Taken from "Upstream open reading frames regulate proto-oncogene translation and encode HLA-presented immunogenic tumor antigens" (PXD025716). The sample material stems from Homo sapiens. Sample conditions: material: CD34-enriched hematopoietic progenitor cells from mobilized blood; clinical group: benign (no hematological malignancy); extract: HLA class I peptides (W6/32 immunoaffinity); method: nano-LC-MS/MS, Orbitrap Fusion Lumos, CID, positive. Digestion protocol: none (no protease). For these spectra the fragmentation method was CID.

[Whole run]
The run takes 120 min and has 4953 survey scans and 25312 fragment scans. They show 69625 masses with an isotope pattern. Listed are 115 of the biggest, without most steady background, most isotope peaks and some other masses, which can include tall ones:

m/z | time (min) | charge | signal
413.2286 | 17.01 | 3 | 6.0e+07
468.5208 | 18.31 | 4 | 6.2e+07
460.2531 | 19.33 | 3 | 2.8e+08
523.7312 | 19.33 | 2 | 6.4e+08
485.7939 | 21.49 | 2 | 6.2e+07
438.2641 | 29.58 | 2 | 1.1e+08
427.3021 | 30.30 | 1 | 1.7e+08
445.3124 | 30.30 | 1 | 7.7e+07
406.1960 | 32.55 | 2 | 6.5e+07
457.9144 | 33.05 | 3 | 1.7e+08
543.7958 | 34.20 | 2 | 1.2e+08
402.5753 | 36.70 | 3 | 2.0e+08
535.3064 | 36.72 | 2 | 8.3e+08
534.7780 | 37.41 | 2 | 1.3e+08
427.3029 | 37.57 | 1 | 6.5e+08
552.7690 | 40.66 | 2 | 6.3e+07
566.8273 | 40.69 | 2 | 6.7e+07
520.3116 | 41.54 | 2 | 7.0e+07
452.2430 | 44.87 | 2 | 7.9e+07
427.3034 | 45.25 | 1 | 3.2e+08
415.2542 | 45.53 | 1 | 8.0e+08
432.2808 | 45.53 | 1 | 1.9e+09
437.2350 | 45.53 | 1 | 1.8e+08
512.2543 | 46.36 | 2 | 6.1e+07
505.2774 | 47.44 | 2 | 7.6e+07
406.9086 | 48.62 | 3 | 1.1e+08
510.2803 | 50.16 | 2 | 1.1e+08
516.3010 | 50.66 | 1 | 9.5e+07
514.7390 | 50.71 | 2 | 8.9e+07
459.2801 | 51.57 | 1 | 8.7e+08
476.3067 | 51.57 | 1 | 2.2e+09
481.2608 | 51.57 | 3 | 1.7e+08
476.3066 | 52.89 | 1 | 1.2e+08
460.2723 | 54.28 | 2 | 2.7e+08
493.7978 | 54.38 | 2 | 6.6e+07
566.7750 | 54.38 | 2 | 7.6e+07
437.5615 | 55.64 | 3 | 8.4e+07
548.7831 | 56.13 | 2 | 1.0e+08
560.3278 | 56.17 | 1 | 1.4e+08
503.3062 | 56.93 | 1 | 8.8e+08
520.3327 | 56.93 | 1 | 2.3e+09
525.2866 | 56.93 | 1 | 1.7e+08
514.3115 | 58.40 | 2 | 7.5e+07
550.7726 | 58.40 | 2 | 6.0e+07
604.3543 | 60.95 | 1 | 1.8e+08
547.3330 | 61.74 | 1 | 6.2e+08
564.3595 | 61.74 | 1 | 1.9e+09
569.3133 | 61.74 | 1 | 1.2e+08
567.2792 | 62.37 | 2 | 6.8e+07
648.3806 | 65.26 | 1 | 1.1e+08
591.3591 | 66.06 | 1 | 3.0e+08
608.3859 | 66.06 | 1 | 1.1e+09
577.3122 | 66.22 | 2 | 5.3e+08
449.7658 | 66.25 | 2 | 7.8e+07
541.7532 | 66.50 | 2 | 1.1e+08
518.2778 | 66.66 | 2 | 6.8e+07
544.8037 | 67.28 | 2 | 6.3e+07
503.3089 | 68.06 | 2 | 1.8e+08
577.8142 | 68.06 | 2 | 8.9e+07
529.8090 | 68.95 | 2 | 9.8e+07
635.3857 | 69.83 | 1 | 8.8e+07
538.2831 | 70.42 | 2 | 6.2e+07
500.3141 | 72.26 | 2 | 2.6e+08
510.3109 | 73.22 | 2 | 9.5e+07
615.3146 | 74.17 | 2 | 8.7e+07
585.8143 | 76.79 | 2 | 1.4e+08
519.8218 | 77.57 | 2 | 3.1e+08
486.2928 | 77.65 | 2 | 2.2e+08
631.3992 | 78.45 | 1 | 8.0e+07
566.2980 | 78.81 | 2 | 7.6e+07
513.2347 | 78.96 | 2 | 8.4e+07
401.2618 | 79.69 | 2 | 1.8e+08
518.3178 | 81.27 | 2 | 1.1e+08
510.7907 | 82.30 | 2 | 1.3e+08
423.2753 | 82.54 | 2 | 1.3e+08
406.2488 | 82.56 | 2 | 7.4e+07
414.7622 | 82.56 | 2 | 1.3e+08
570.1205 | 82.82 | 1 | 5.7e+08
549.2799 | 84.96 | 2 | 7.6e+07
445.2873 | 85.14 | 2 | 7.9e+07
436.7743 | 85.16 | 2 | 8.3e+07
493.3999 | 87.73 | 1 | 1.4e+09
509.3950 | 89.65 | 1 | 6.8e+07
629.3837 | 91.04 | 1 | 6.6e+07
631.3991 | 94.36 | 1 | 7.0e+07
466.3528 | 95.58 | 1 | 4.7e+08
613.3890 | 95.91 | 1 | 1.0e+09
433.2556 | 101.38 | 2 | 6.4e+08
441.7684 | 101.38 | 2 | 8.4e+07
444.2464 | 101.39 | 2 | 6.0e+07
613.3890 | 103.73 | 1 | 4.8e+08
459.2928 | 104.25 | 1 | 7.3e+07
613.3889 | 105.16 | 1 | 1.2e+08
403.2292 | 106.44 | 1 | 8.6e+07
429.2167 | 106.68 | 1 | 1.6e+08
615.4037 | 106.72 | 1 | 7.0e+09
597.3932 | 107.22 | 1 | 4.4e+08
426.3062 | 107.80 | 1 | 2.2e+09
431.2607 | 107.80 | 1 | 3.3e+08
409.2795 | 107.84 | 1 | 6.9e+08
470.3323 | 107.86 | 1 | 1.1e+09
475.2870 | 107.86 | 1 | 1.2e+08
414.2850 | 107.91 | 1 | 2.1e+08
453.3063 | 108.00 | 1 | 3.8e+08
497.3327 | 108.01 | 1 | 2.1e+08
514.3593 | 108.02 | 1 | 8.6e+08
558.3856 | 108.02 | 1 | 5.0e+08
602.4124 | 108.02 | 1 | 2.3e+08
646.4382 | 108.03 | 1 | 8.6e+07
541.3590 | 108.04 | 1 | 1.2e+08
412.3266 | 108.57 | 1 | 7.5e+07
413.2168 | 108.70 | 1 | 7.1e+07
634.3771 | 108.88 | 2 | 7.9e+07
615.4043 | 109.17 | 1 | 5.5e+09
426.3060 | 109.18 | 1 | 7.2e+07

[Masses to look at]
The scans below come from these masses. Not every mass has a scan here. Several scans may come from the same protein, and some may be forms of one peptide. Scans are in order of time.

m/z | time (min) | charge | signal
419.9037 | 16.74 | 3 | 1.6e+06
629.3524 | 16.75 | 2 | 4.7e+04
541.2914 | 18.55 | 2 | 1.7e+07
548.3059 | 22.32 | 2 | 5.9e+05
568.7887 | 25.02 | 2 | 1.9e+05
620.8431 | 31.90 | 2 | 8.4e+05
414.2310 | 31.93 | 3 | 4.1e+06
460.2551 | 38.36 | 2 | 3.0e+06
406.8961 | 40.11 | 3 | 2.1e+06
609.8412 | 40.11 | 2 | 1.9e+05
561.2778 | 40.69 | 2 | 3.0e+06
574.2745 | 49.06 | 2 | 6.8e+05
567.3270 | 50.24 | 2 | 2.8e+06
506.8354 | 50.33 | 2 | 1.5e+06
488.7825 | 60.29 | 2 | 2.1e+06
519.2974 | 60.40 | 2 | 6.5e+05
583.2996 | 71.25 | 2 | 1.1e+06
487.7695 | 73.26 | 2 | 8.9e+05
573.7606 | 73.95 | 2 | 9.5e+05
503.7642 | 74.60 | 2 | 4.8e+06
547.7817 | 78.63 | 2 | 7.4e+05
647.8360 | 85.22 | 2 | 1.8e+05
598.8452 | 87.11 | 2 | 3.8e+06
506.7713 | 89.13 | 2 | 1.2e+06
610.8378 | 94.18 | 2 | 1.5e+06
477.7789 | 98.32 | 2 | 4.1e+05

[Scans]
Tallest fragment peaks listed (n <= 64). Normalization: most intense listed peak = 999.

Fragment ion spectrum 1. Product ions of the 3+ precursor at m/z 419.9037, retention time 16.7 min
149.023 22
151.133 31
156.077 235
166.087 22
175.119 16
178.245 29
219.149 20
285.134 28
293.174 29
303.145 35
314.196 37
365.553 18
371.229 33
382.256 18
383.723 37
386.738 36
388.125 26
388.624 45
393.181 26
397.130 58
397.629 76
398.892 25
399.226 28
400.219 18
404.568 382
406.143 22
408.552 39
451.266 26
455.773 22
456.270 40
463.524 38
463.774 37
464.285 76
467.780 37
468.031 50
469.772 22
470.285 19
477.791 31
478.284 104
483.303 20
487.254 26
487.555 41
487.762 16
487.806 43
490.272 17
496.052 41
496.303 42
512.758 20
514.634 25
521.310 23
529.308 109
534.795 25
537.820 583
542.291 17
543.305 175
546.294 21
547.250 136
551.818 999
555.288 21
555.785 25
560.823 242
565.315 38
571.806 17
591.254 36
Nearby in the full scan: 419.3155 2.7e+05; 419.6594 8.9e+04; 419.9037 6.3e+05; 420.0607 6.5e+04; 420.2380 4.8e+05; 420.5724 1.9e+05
Potential peptides:
* KRWRQTVFH (high)
From: Methionine adenosyltransferase 2 subunit beta (MAT2B, Q9NZL9)
Fragment ions:
156.077  y1+
285.134  y2-H2O+
303.145  y2+
314.196  b4++
469.772  b7-NH3++
478.284  b7++
487.254  y7++
543.305  b8-NH3++
551.818  b8++

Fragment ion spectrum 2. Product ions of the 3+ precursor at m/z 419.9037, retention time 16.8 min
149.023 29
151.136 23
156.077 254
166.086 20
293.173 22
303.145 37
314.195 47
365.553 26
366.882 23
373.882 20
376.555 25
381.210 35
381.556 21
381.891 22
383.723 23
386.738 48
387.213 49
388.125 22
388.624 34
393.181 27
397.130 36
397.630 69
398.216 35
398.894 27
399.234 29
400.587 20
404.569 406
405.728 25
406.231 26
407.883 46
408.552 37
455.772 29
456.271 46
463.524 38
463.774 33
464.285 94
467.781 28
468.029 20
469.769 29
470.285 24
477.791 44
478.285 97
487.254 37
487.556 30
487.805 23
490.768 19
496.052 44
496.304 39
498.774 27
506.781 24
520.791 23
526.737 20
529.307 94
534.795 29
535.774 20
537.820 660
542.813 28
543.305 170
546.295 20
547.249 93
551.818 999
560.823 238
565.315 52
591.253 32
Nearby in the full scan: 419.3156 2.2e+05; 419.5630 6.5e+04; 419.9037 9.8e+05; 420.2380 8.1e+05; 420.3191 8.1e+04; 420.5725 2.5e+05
Same precursor as scan 1 and at about the same time. The peaks in common include scan 1's b4++, b7++, b8++, y1+, y2+ and y7++.
Potential peptides:
* KRWRQTVFH (high)
From: Methionine adenosyltransferase 2 subunit beta (MAT2B, Q9NZL9)
Fragment ions:
156.077  y1+
303.145  y2+
314.195  b4++
469.769  b7-NH3++
478.285  b7++
487.254  y7++
542.813  b8-H2O++
543.305  b8-NH3++
551.818  b8++

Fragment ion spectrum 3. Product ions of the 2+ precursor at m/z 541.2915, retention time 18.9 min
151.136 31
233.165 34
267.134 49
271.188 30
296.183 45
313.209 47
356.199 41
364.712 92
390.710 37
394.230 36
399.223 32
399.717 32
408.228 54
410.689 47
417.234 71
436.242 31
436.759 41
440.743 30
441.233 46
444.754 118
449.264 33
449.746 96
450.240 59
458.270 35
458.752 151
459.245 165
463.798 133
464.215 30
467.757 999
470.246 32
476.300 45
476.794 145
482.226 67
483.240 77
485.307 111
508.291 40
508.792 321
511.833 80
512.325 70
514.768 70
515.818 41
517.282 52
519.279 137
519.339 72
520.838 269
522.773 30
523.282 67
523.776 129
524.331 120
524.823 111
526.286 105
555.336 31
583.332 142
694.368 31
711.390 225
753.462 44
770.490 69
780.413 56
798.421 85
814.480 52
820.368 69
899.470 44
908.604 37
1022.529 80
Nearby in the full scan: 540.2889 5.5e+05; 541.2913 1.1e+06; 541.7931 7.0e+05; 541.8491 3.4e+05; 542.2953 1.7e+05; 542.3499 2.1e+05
Potential peptides:
* RRSSIQSTF (high)
From: Nicastrin (NCSTN, Q92542)
Fragment ions:
267.134  y2+
296.183  b2-NH3+
313.209  b2+
356.199  b6-NH3++
364.712  b6++
399.223  b7-H2O++
399.717  b7-NH3++
408.228  b7++
449.746  b8-H2O++
450.240  b8-NH3++
458.752  b8++
464.215  y4-H2O+
470.246  b4-NH3+
482.226  y4+
583.332  b5-NH3+
711.390  b6-NH3+
798.421  b7-NH3+
899.470  b8-NH3+

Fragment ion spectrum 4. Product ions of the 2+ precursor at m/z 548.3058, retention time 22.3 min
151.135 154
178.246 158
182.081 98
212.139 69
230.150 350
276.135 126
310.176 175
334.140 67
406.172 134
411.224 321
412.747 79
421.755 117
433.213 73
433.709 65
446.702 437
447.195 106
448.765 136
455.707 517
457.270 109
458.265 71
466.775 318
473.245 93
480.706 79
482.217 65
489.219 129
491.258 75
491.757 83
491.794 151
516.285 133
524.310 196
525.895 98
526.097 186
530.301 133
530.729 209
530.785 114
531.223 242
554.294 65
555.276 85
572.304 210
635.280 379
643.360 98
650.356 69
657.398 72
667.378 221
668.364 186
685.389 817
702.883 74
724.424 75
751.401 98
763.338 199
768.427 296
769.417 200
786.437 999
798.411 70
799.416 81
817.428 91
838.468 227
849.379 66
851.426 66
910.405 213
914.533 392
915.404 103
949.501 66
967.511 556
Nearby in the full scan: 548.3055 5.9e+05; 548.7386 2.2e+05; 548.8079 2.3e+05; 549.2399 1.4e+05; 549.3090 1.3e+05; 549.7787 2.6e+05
Potential peptides:
* KENSIITKY (high)
From: Pre-mRNA-splicing factor SLU7 (SLU7, O95391)
Fragment ions:
182.081  y1+
230.150  a2+
310.176  y2+
411.224  y3+
448.765  b8-H2O++
524.310  y4+
554.294  b5-H2O+
555.276  b5-NH3+
572.304  b5+
657.398  a6+
667.378  b6-H2O+
668.364  b6-NH3+
685.389  b6+
724.424  y6+
768.427  b7-H2O+
769.417  b7-NH3+
786.437  b7+
838.468  y7+
914.533  b8+
949.501  y8-H2O+
967.511  y8+
Probable second peptide in the scan: GEFQTQHSY (2+, m/z 548.74): b3+ 334.140, y3+ 406.172, y5+ 635.280, y6+ 763.338, y7+ 910.405

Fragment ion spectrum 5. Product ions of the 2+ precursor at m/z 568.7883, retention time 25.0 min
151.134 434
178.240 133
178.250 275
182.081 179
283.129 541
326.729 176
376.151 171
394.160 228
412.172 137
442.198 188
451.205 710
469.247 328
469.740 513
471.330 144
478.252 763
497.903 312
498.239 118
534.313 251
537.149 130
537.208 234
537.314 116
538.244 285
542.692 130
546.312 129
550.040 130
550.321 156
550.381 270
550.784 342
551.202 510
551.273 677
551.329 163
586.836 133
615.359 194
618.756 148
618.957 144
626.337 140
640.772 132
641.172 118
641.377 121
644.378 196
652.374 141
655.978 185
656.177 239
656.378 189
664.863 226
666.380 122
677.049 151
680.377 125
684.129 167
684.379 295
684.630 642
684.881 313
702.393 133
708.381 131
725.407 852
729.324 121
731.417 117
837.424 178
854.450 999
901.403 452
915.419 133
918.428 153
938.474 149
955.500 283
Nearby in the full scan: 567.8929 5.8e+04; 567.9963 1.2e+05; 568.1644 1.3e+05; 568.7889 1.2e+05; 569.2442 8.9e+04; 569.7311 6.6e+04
Potential peptides:
* QRINNVETY (high)
From: Kelch-like protein 6 (KLHL6, Q8WZ60)
Fragment ions:
182.081  y1+
283.129  y2+
394.160  y3-H2O+
412.172  y3+
469.247  b8-H2O++
469.740  b8-NH3++
478.252  b8++
626.337  b5+
708.381  b6-NH3+
725.407  b6+
837.424  b7-NH3+
854.450  b7+
938.474  b8-NH3+
955.500  b8+

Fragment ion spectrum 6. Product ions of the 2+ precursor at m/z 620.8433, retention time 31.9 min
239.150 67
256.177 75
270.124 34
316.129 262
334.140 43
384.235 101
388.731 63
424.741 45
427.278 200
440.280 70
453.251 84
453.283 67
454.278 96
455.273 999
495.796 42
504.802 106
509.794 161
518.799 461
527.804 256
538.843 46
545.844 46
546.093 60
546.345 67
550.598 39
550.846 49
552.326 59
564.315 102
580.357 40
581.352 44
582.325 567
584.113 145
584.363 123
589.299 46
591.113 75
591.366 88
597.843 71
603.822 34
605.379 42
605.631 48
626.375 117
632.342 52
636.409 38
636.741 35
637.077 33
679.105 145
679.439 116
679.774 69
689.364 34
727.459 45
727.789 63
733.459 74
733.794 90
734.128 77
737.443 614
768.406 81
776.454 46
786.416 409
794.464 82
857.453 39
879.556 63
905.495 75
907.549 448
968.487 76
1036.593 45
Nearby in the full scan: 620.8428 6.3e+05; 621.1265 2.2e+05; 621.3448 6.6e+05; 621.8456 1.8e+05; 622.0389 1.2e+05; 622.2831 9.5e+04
Potential peptides:
* VRQAPGKGLEW (high)
From: Immunoglobulin gamma-1 heavy chain (P0DOX5) (or a close relative)
Fragment ions:
239.150  b2-NH3+
256.177  b2+
316.129  y2-H2O+
334.140  y2+
384.235  b3+
388.731  b8-H2O++
427.278  a4+
453.283  int PGKGL
454.278  b9++
455.273  b4+
509.794  b10-H2O++
518.799  b10++
552.326  b5+
582.325  int PGKGLE
632.342  y5+
689.364  y6+
737.443  b7+
768.406  y7-H2O+
776.454  b8-H2O+
786.416  y7+
794.464  b8+
857.453  y8+
879.556  a9+
907.549  b9+
968.487  y9-NH3+
1036.593  b10+

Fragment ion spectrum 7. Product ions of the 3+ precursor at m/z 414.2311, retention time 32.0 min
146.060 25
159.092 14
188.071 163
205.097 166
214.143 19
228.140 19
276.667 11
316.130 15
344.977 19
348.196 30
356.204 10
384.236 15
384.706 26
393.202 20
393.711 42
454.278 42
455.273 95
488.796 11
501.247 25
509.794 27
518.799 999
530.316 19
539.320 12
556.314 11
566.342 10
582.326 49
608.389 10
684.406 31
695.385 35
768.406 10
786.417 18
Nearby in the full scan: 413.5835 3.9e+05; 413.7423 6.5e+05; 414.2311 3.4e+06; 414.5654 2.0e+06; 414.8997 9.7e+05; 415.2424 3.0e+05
Same neutral mass as scan 6, in a different charge state and at about the same time. Shared peaks include that scan's b3+, b4+, b9++, b10++ and y7+.
Potential peptides:
* VRQAPGKGLEW (high)
From: Immunoglobulin gamma-1 heavy chain (P0DOX5) (or a close relative)
Fragment ions:
159.092  imm W
205.097  y1+
228.140  b4++
276.667  b5++
316.130  y2-H2O+
356.204  int RQA
384.236  b3+
384.706  y7-H2O++
393.711  y7++
454.278  b9++
455.273  b4+
509.794  b10-H2O++
518.799  b10++
582.326  int PGKGLE
768.406  y7-H2O+
786.417  y7+

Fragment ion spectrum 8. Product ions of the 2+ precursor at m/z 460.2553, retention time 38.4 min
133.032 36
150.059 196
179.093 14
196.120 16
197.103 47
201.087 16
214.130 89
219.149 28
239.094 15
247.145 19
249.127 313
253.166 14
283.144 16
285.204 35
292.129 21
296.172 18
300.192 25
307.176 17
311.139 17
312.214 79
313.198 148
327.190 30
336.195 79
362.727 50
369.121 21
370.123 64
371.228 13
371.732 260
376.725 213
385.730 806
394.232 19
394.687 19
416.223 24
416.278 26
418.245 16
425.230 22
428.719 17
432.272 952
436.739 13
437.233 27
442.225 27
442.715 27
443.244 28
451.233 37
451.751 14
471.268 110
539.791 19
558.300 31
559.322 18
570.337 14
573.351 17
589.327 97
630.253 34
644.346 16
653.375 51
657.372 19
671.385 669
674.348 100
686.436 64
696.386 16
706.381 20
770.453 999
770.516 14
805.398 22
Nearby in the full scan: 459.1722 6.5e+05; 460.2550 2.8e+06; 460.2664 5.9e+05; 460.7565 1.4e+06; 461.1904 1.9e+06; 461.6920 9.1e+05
Potential peptides:
* GRTGVSIVM (high)
From: Alpha-1,3-mannosyl-glycoprotein 4-beta-N-acetylglucosaminyltransferase A (MGAT4A, Q9UM21)
Fragment ions:
150.059  y1+
196.120  b2-H2O+
197.103  b2-NH3+
214.130  b2+
249.127  y2+
300.192  int VSI
327.190  b7-H2O++
336.195  b7++
376.725  b8-H2O++
385.730  b8++
471.268  b5+
558.300  b6+
653.375  b7-H2O+
671.385  b7+
706.381  y7+
770.453  b8+

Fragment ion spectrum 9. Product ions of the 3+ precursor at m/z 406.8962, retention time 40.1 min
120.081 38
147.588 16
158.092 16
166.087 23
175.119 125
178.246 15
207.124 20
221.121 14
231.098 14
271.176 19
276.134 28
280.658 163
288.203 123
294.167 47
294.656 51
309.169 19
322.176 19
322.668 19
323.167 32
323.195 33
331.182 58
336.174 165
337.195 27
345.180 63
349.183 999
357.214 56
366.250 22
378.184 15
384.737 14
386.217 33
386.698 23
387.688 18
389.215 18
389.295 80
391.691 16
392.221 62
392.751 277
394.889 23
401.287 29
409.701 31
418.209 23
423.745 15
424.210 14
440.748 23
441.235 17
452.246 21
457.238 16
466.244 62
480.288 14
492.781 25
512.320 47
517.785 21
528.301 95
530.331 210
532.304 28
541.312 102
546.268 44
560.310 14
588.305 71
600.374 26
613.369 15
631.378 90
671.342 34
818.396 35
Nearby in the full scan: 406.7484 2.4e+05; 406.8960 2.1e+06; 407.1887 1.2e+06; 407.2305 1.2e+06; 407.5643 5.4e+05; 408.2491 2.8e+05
Potential peptides:
* HRFFTEILR (high)
From: Trafficking protein particle complex subunit 12 (TRAPPC12, Q8WVT3)
Fragment ions:
120.081  imm F
147.588  b2++
158.092  y1-NH3+
175.119  y1+
221.121  b3++
271.176  y2-NH3+
288.203  y2+
294.167  b2+
294.656  b4++
336.174  b5-H2O++
345.180  b5++
401.287  y3+
409.701  b6++
424.210  b3-NH3+
441.235  b3+
457.238  b7-H2O++
466.244  b7++
512.320  y4-H2O+
530.331  y4+
532.304  y8-H2O++
541.312  y8++
560.310  a4+
588.305  b4+
613.369  y5-H2O+
631.378  y5+
671.342  b5-H2O+
818.396  b6+

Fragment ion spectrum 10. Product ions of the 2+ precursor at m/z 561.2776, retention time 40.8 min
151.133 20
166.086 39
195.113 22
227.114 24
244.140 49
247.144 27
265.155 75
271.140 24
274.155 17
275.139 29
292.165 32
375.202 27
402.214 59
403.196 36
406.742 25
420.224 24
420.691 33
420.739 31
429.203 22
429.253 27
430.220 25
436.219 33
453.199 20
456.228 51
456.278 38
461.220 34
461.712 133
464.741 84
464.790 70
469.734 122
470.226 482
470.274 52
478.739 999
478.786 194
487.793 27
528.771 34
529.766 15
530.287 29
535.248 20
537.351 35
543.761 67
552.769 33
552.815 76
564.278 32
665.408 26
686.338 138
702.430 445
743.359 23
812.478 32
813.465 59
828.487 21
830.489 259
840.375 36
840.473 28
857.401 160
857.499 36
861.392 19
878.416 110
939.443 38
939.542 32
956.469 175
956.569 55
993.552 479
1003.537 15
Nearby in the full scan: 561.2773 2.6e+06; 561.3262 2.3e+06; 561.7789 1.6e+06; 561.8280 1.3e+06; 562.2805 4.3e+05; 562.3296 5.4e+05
Potential peptides:
* SRWQQGNVF (high)
From: Immunoglobulin gamma-1 heavy chain (P0DOX5) (or a close relative)
Fragment ions:
166.086  y1+
227.114  b2-NH3+
244.140  b2+
247.144  y2-H2O+
265.155  y2+
271.140  int GNV
420.691  b7-NH3++
429.203  b7++
430.220  b3+
436.219  y4+
469.734  b8-H2O++
470.226  b8-NH3++
478.739  b8++
552.769  precursor-NH3++
564.278  y5+
686.338  b5+
743.359  b6+
840.375  b7-NH3+
857.401  b7+
861.392  y7-NH3+
878.416  y7+
939.443  b8-NH3+
956.469  b8+
Probable second peptide in the scan: KYQPRIAVF (2+, m/z 561.33): b2+ 292.165, b3+ 420.224, y6+ 702.430, y7+ 830.489, b7+ 857.499, b8+ 956.569, y8+ 993.552

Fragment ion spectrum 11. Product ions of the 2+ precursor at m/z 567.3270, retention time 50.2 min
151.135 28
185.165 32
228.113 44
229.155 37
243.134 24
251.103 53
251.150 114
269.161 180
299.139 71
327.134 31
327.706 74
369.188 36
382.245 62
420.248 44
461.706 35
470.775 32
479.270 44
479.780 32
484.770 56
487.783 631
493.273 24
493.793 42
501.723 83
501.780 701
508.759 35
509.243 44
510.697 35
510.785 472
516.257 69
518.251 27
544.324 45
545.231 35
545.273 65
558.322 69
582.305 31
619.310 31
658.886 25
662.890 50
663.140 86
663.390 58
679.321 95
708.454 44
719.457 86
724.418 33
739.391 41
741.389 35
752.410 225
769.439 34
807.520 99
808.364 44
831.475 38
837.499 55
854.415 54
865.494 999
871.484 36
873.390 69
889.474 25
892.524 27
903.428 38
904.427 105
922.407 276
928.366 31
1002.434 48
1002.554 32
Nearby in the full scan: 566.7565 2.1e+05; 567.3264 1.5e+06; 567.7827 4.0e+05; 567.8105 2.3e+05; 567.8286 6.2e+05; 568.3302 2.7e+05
Potential peptides:
* YYVRAVLHL (high)
From: Cytochrome b-245 light chain (CYBA, P13498)
Fragment ions:
251.150  y2-H2O+
269.161  y2+
299.139  a2+
327.134  b2+
382.245  y3+
501.780  b8++
558.322  precursor-H2O++
582.305  b4+
708.454  y6+
724.418  a6+
752.410  b6+
807.520  y7+
837.499  a7+
865.494  b7+
1002.554  b8+

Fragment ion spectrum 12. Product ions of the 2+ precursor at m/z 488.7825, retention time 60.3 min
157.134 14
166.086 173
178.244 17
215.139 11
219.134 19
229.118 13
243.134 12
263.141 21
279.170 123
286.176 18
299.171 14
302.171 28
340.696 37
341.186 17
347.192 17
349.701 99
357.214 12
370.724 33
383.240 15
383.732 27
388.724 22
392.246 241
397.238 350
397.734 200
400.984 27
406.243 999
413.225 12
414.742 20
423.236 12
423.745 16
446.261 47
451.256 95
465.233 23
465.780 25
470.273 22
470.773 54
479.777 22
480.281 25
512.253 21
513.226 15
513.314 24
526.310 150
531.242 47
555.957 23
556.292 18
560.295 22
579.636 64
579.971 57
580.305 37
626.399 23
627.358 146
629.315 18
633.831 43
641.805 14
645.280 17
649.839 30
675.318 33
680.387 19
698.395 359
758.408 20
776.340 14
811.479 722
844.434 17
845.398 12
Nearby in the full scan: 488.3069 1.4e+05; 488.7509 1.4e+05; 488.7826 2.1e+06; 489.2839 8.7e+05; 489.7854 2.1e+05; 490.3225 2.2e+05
Potential peptides:
* ARNALTALF (high)
From: Cip1-interacting zinc finger protein (CIZ1, Q9ULV3)
Fragment ions:
166.086  y1+
215.139  int LT
279.170  y2+
286.176  int ALT
299.171  int NAL
340.696  b7-H2O++
341.186  b7-NH3++
349.701  b7++
357.214  int ALTA
397.238  b8-H2O++
397.734  b8-NH3++
406.243  b8++
413.225  b4+
451.256  y4+
479.777  precursor-H2O++
480.281  precursor-H2O++ isotope
526.310  b5+
627.358  b6+
680.387  b7-H2O+
698.395  b7+
811.479  b8+

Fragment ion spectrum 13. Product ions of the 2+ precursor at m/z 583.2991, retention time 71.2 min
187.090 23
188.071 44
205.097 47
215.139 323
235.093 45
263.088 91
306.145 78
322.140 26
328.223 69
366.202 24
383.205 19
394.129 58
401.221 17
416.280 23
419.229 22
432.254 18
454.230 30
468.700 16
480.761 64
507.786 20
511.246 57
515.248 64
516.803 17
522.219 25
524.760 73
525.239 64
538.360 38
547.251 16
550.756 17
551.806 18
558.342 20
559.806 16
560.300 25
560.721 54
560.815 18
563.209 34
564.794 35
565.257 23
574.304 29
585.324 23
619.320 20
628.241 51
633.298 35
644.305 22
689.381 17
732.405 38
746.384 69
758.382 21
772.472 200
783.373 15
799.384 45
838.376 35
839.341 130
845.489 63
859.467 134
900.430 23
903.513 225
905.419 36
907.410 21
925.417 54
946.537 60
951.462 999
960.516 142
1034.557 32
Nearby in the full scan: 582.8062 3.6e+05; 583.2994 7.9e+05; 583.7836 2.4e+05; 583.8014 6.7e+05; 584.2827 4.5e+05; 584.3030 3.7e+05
Potential peptides:
* MMMPHPLIPV (medium)
* MMMPHPLLPV (very low)
The sequence fits with Ile and with Leu.
From: Dachshund homolog 1 (DACH1, Q9UI36) (or a close relative)
Fragment ions (first sequence):
215.139  y2+
235.093  a2+
263.088  b2+
328.223  y3+
394.129  b3+
524.760  b9++
538.360  y5+
558.342  int PHPLI
628.241  b5+
772.472  y7+
838.376  b7+
903.513  y8+
951.462  b8+
1034.557  y9+

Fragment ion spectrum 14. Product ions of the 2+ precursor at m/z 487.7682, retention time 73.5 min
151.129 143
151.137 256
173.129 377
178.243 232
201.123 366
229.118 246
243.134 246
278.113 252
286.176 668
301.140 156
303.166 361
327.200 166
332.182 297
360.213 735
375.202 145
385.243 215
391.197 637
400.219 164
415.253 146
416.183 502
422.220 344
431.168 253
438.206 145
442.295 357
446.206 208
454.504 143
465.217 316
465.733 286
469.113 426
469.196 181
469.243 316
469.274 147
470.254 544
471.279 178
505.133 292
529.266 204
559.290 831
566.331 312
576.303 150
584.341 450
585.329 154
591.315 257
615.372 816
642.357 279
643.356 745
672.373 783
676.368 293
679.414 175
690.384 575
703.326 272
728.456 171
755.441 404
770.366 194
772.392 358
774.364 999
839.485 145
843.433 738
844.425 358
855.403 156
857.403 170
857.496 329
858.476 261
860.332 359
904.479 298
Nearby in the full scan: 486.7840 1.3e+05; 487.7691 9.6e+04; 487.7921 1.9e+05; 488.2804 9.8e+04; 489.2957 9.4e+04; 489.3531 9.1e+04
Potential peptides:
* NYLPAINGI (high)
From: Small COPII coat GTPase SAR1A (SAR1A, Q9NR31) (or a close relative)
Fragment ions:
278.113  b2+
303.166  y3+
391.197  b3+
470.254  y5-NH3+
559.290  b5+
584.341  y6+
672.373  b6+
843.433  b8+

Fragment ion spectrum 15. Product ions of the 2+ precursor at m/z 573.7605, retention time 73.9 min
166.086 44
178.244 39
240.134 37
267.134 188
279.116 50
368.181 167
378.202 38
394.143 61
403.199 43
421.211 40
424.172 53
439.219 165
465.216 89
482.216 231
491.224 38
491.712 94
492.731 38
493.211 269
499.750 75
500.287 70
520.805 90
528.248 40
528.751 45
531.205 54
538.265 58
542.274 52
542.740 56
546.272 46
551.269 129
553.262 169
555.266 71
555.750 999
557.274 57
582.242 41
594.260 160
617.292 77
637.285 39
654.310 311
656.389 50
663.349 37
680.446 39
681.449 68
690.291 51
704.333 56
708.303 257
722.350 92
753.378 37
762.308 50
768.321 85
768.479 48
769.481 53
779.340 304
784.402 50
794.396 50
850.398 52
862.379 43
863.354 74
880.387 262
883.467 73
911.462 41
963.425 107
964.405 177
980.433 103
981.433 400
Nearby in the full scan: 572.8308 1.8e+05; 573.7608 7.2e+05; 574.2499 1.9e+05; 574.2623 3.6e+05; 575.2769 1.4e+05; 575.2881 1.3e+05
Potential peptides:
* MFDVTNATTF (high)
From: Ras-related protein Rab-7L1 (RAB29, O14966)
Fragment ions:
166.086  y1+
267.134  y2+
279.116  b2+
368.181  y3+
394.143  b3+
421.211  y4-H2O+
439.219  y4+
465.216  a4+
493.211  b4+
553.262  y5+
594.260  b5+
637.285  y6-NH3+
654.310  y6+
690.291  b6-H2O+
708.303  b6+
753.378  y7+
762.308  b7-NH3+
779.340  b7+
850.398  y8-H2O+
862.379  b8-H2O+
863.354  b8-NH3+
880.387  b8+
963.425  b9-H2O+
964.405  b9-NH3+
981.433  b9+

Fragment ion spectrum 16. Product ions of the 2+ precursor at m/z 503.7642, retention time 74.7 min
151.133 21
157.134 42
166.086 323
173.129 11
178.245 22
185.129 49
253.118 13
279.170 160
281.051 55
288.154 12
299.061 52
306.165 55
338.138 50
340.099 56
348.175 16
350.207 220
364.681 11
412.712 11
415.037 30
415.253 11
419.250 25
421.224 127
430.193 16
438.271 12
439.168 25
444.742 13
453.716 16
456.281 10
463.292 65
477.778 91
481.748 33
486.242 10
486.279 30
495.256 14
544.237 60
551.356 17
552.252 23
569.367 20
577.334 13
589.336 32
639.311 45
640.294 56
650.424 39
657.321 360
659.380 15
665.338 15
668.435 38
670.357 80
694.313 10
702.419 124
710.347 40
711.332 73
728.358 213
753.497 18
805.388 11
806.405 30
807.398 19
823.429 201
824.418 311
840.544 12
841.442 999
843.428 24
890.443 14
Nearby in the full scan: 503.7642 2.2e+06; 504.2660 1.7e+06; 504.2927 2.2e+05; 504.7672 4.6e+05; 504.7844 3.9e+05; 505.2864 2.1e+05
Potential peptides:
* SINDNIAIF (high)
From: Cytoskeleton-associated protein 4 (CKAP4, Q07065)
Fragment ions:
157.134  int IA-CO
166.086  y1+
173.129  a2+
185.129  int IA
279.170  y2+
350.207  y3+
430.193  b4+
463.292  y4+
495.256  precursor-NH3++
544.237  b5+
577.334  y5+
639.311  b6-H2O+
640.294  b6-NH3+
657.321  b6+
710.347  b7-H2O+
711.332  b7-NH3+
728.358  b7+
806.405  y7+
823.429  b8-H2O+
824.418  b8-NH3+
841.442  b8+

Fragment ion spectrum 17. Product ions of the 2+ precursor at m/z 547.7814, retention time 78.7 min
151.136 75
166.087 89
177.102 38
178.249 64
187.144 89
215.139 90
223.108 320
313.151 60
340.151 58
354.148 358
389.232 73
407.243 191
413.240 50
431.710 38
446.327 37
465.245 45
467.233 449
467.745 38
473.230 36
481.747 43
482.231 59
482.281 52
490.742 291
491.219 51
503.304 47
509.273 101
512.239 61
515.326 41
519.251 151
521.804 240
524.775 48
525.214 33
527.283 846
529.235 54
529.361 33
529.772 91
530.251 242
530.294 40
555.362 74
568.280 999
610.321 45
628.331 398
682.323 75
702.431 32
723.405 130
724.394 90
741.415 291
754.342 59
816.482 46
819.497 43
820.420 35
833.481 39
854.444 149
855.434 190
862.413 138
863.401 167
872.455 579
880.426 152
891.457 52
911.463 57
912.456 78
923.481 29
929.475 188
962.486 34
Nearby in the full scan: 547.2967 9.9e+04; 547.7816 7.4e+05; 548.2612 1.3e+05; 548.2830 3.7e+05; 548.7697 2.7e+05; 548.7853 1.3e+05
Potential peptides:
* TLPTNTLMGF (high)
From: Long-chain-fatty-acid--CoA ligase 1 (ACSL1, P33121)
Fragment ions:
166.087  y1+
187.144  a2+
215.139  b2+
223.108  y2+
313.151  int PTN
354.148  y3+
413.240  b4+
467.233  y4+
509.273  b5-H2O+
527.283  b5+
568.280  y5+
610.321  b6-H2O+
628.331  b6+
682.323  y6+
723.405  b7-H2O+
724.394  b7-NH3+
741.415  b7+
854.444  b8-H2O+
855.434  b8-NH3+
862.413  y8-H2O+
863.401  y8-NH3+
872.455  b8+
880.426  y8+
911.463  b9-H2O+
912.456  b9-NH3+
929.475  b9+

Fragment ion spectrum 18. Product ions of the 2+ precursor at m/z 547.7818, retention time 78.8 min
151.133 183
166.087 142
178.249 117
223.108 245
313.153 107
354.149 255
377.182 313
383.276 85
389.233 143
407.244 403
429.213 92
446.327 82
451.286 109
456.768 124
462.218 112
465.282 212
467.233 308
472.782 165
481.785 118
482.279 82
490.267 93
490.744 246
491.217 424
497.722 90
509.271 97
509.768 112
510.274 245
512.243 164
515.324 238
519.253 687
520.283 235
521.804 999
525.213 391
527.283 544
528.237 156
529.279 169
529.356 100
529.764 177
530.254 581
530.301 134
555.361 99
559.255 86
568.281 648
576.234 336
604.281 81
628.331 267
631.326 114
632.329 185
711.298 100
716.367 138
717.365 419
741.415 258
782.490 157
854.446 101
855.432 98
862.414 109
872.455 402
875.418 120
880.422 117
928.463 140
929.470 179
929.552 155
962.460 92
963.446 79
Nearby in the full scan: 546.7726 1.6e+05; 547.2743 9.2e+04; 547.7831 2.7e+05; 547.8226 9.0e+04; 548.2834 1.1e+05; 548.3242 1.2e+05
Same precursor as scan 17 and at about the same time. The peaks in common include that scan's b8+, b9+, y1+, y2+, y3+, y4+, y5+ and y8+.
Potential peptides:
* TLPTNTLMGF (high)
From: Long-chain-fatty-acid--CoA ligase 1 (ACSL1, P33121)
Fragment ions:
166.087  y1+
223.108  y2+
313.153  int PTN
354.149  y3+
467.233  y4+
509.271  b5-H2O+
527.283  b5+
568.281  y5+
628.331  b6+
741.415  b7+
854.446  b8-H2O+
855.432  b8-NH3+
862.414  y8-H2O+
872.455  b8+
880.422  y8+
929.470  b9+

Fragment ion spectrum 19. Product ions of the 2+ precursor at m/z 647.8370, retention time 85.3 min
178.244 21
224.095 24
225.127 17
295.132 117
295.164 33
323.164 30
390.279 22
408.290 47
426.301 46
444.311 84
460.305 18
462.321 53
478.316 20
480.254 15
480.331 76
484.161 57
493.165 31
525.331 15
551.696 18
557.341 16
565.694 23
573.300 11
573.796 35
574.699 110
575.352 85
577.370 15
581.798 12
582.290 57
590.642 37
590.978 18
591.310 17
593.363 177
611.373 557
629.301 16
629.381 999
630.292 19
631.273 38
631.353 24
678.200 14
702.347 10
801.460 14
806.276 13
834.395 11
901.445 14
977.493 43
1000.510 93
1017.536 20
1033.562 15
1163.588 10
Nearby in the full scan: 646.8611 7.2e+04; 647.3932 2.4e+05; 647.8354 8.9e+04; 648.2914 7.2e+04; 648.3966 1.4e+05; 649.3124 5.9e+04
Potential peptides:
* GLFPASEAQVYL (fairly high)
From: Intercellular adhesion molecule 3 (ICAM3, P32942)
Fragment ions:
295.164  y2+
573.300  b6+
702.347  b7+
901.445  b9+
977.493  y9+
1000.510  b10+
1163.588  b11+

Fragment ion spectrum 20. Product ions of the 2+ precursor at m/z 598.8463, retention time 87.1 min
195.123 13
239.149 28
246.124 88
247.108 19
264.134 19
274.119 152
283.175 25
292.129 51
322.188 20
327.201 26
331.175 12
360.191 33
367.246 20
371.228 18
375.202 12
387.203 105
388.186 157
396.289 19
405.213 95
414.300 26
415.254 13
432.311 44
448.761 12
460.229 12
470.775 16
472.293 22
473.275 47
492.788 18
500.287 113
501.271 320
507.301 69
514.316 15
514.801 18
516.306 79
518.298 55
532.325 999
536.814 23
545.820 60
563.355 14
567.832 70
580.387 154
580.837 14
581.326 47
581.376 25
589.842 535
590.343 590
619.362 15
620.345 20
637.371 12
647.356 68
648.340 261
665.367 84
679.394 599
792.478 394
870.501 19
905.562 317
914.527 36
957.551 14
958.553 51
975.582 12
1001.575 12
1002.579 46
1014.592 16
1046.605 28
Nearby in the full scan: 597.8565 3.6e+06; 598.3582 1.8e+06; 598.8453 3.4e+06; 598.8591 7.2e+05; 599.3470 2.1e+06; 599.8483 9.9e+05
Potential peptides:
* QYILFPLRF (high)
From: TELO2-interacting protein 1 homolog (TTI1, O43156)
Fragment ions:
264.134  a2+
274.119  b2-H2O+
292.129  b2+
322.188  y2+
367.246  int PLR
387.203  b3-H2O+
388.186  b3-NH3+
405.213  b3+
500.287  b4-H2O+
501.271  b4-NH3+
507.301  b8-H2O++
514.316  y4-H2O+
516.306  b8++
518.298  b4+
532.325  y4+
589.842  precursor-H2O++
590.343  precursor-H2O++ isotope
637.371  a5+
647.356  b5-H2O+
648.340  b5-NH3+
665.367  b5+
679.394  y5+
792.478  y6+
905.562  y7+

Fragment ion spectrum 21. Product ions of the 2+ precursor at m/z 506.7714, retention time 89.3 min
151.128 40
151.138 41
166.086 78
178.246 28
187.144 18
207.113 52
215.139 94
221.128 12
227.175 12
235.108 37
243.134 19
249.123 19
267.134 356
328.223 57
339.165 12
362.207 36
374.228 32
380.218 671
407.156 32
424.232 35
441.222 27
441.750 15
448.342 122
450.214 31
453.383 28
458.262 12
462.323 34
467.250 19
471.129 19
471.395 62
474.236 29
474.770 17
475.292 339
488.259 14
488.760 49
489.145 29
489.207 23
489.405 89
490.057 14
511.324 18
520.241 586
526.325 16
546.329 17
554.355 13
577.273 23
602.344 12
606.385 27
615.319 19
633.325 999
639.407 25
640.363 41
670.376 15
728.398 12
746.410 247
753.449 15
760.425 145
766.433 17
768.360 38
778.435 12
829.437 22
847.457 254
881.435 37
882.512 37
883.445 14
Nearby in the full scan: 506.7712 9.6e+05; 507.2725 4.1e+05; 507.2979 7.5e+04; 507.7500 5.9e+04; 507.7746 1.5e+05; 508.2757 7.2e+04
Potential peptides:
* AYGDIILTF (high)
From: TELO2-interacting protein 1 homolog (TTI1, O43156)
Fragment ions:
166.086  y1+
187.144  int LT-CO
207.113  a2+
215.139  int LT
227.175  int II
235.108  b2+
249.123  y2-H2O+
267.134  y2+
328.223  int ILT
362.207  y3-H2O+
380.218  y3+
407.156  b4+
475.292  y4-H2O+
520.241  b5+
606.385  y5+
615.319  b6-H2O+
633.325  b6+
728.398  b7-H2O+
746.410  b7+
760.425  y7-H2O+
778.435  y7+
847.457  b8+
Probable second peptide in the scan: ALLNVELEL (2+, m/z 507.30): y3+ 374.228, b5+ 511.324, y5+ 602.344, b6+ 640.363, b7+ 753.449

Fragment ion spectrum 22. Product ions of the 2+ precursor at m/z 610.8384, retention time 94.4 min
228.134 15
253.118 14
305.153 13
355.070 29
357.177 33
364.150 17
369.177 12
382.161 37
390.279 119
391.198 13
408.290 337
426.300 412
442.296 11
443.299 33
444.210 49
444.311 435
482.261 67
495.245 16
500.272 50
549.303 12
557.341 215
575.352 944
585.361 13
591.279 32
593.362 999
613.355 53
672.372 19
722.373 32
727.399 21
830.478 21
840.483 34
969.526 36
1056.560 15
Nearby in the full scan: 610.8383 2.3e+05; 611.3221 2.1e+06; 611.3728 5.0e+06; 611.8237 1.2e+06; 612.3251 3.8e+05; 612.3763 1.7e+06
Potential peptides: no peptide assigned

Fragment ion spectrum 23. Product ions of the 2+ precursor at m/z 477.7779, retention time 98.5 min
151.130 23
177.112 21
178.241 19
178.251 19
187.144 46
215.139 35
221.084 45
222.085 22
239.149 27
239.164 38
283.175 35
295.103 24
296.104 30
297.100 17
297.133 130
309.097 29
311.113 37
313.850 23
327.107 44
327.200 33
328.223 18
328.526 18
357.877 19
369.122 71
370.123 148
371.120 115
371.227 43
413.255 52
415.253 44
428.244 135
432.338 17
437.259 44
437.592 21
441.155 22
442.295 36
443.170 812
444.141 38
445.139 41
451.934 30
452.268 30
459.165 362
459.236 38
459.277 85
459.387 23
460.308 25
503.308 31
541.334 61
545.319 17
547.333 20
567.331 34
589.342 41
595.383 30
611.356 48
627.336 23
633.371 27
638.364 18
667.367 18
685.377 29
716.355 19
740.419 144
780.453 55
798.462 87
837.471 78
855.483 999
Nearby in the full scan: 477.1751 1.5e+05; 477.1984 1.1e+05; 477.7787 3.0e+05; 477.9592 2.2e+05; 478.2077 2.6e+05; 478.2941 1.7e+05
Potential peptides:
* TLIPDSLPV (fairly high)
* RLHYGLPV (very low)
Different peptides fit this precursor.
From: PHD finger protein 21B (PHF21B, Q96EK2)
Fragment ions (first sequence):
187.144  a2+
215.139  b2+
328.223  b3+
415.253  y4+
627.336  b6+
740.419  b7+
837.471  b8+

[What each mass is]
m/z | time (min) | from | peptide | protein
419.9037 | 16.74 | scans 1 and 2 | KRWRQTVFH | MAT2B
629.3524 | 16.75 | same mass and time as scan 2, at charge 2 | KRWRQTVFH | MAT2B
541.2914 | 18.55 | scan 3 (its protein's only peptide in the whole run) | RRSSIQSTF | NCSTN (rests on one peptide)
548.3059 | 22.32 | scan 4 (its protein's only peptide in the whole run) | KENSIITKY | SLU7 (rests on one peptide)
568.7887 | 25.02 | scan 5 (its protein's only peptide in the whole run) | QRINNVETY | KLHL6 (rests on one peptide)
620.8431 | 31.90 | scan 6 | VRQAPGKGLEW | Immunoglobulin gamma-1 heavy chain (P0DOX5) (or a close relative)
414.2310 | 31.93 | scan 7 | VRQAPGKGLEW | Immunoglobulin gamma-1 heavy chain (P0DOX5) (or a close relative)
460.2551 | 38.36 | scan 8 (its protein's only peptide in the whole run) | GRTGVSIVM | MGAT4A (rests on one peptide)
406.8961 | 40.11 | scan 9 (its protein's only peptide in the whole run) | HRFFTEILR | TRAPPC12 (rests on one peptide)
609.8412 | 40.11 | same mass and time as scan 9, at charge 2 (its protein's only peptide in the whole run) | HRFFTEILR | TRAPPC12 (rests on one peptide)
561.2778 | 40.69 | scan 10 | SRWQQGNVF | Immunoglobulin gamma-1 heavy chain (P0DOX5) (or a close relative)
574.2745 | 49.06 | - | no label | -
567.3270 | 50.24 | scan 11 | YYVRAVLHL | CYBA
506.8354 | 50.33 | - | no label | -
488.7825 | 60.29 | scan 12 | ARNALTALF | CIZ1
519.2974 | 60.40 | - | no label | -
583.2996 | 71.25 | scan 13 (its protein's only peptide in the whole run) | MMMPHPLIPV (I or L uncertain) | DACH1 (or a close relative) (rests on one peptide)
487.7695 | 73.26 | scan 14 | NYLPAINGI | SAR1A (or a close relative)
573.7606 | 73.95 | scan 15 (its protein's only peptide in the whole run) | MFDVTNATTF | RAB29 (rests on one peptide)
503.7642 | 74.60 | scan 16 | SINDNIAIF | CKAP4
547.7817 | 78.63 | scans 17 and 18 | TLPTNTLMGF | ACSL1
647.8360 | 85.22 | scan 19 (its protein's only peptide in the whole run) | GLFPASEAQVYL | ICAM3 (rests on one peptide)
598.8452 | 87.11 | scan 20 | QYILFPLRF | TTI1
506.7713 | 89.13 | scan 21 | AYGDIILTF | TTI1
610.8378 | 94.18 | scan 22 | no label | -
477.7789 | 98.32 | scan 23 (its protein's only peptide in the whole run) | TLIPDSLPV | PHF21B (rests on one peptide)

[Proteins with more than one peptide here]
- Scans 6, 7 and 10: 2 peptides of Immunoglobulin gamma-1 heavy chain (P0DOX5). These scans cover residues 37-47 and 417-425 of its 449 residues. Each could also come from a close relative.
- Scans 20 and 21: 2 peptides of TELO2-interacting protein 1 homolog (TTI1, O43156). These scans cover residues 50-58 and 134-142 of its 1089 residues.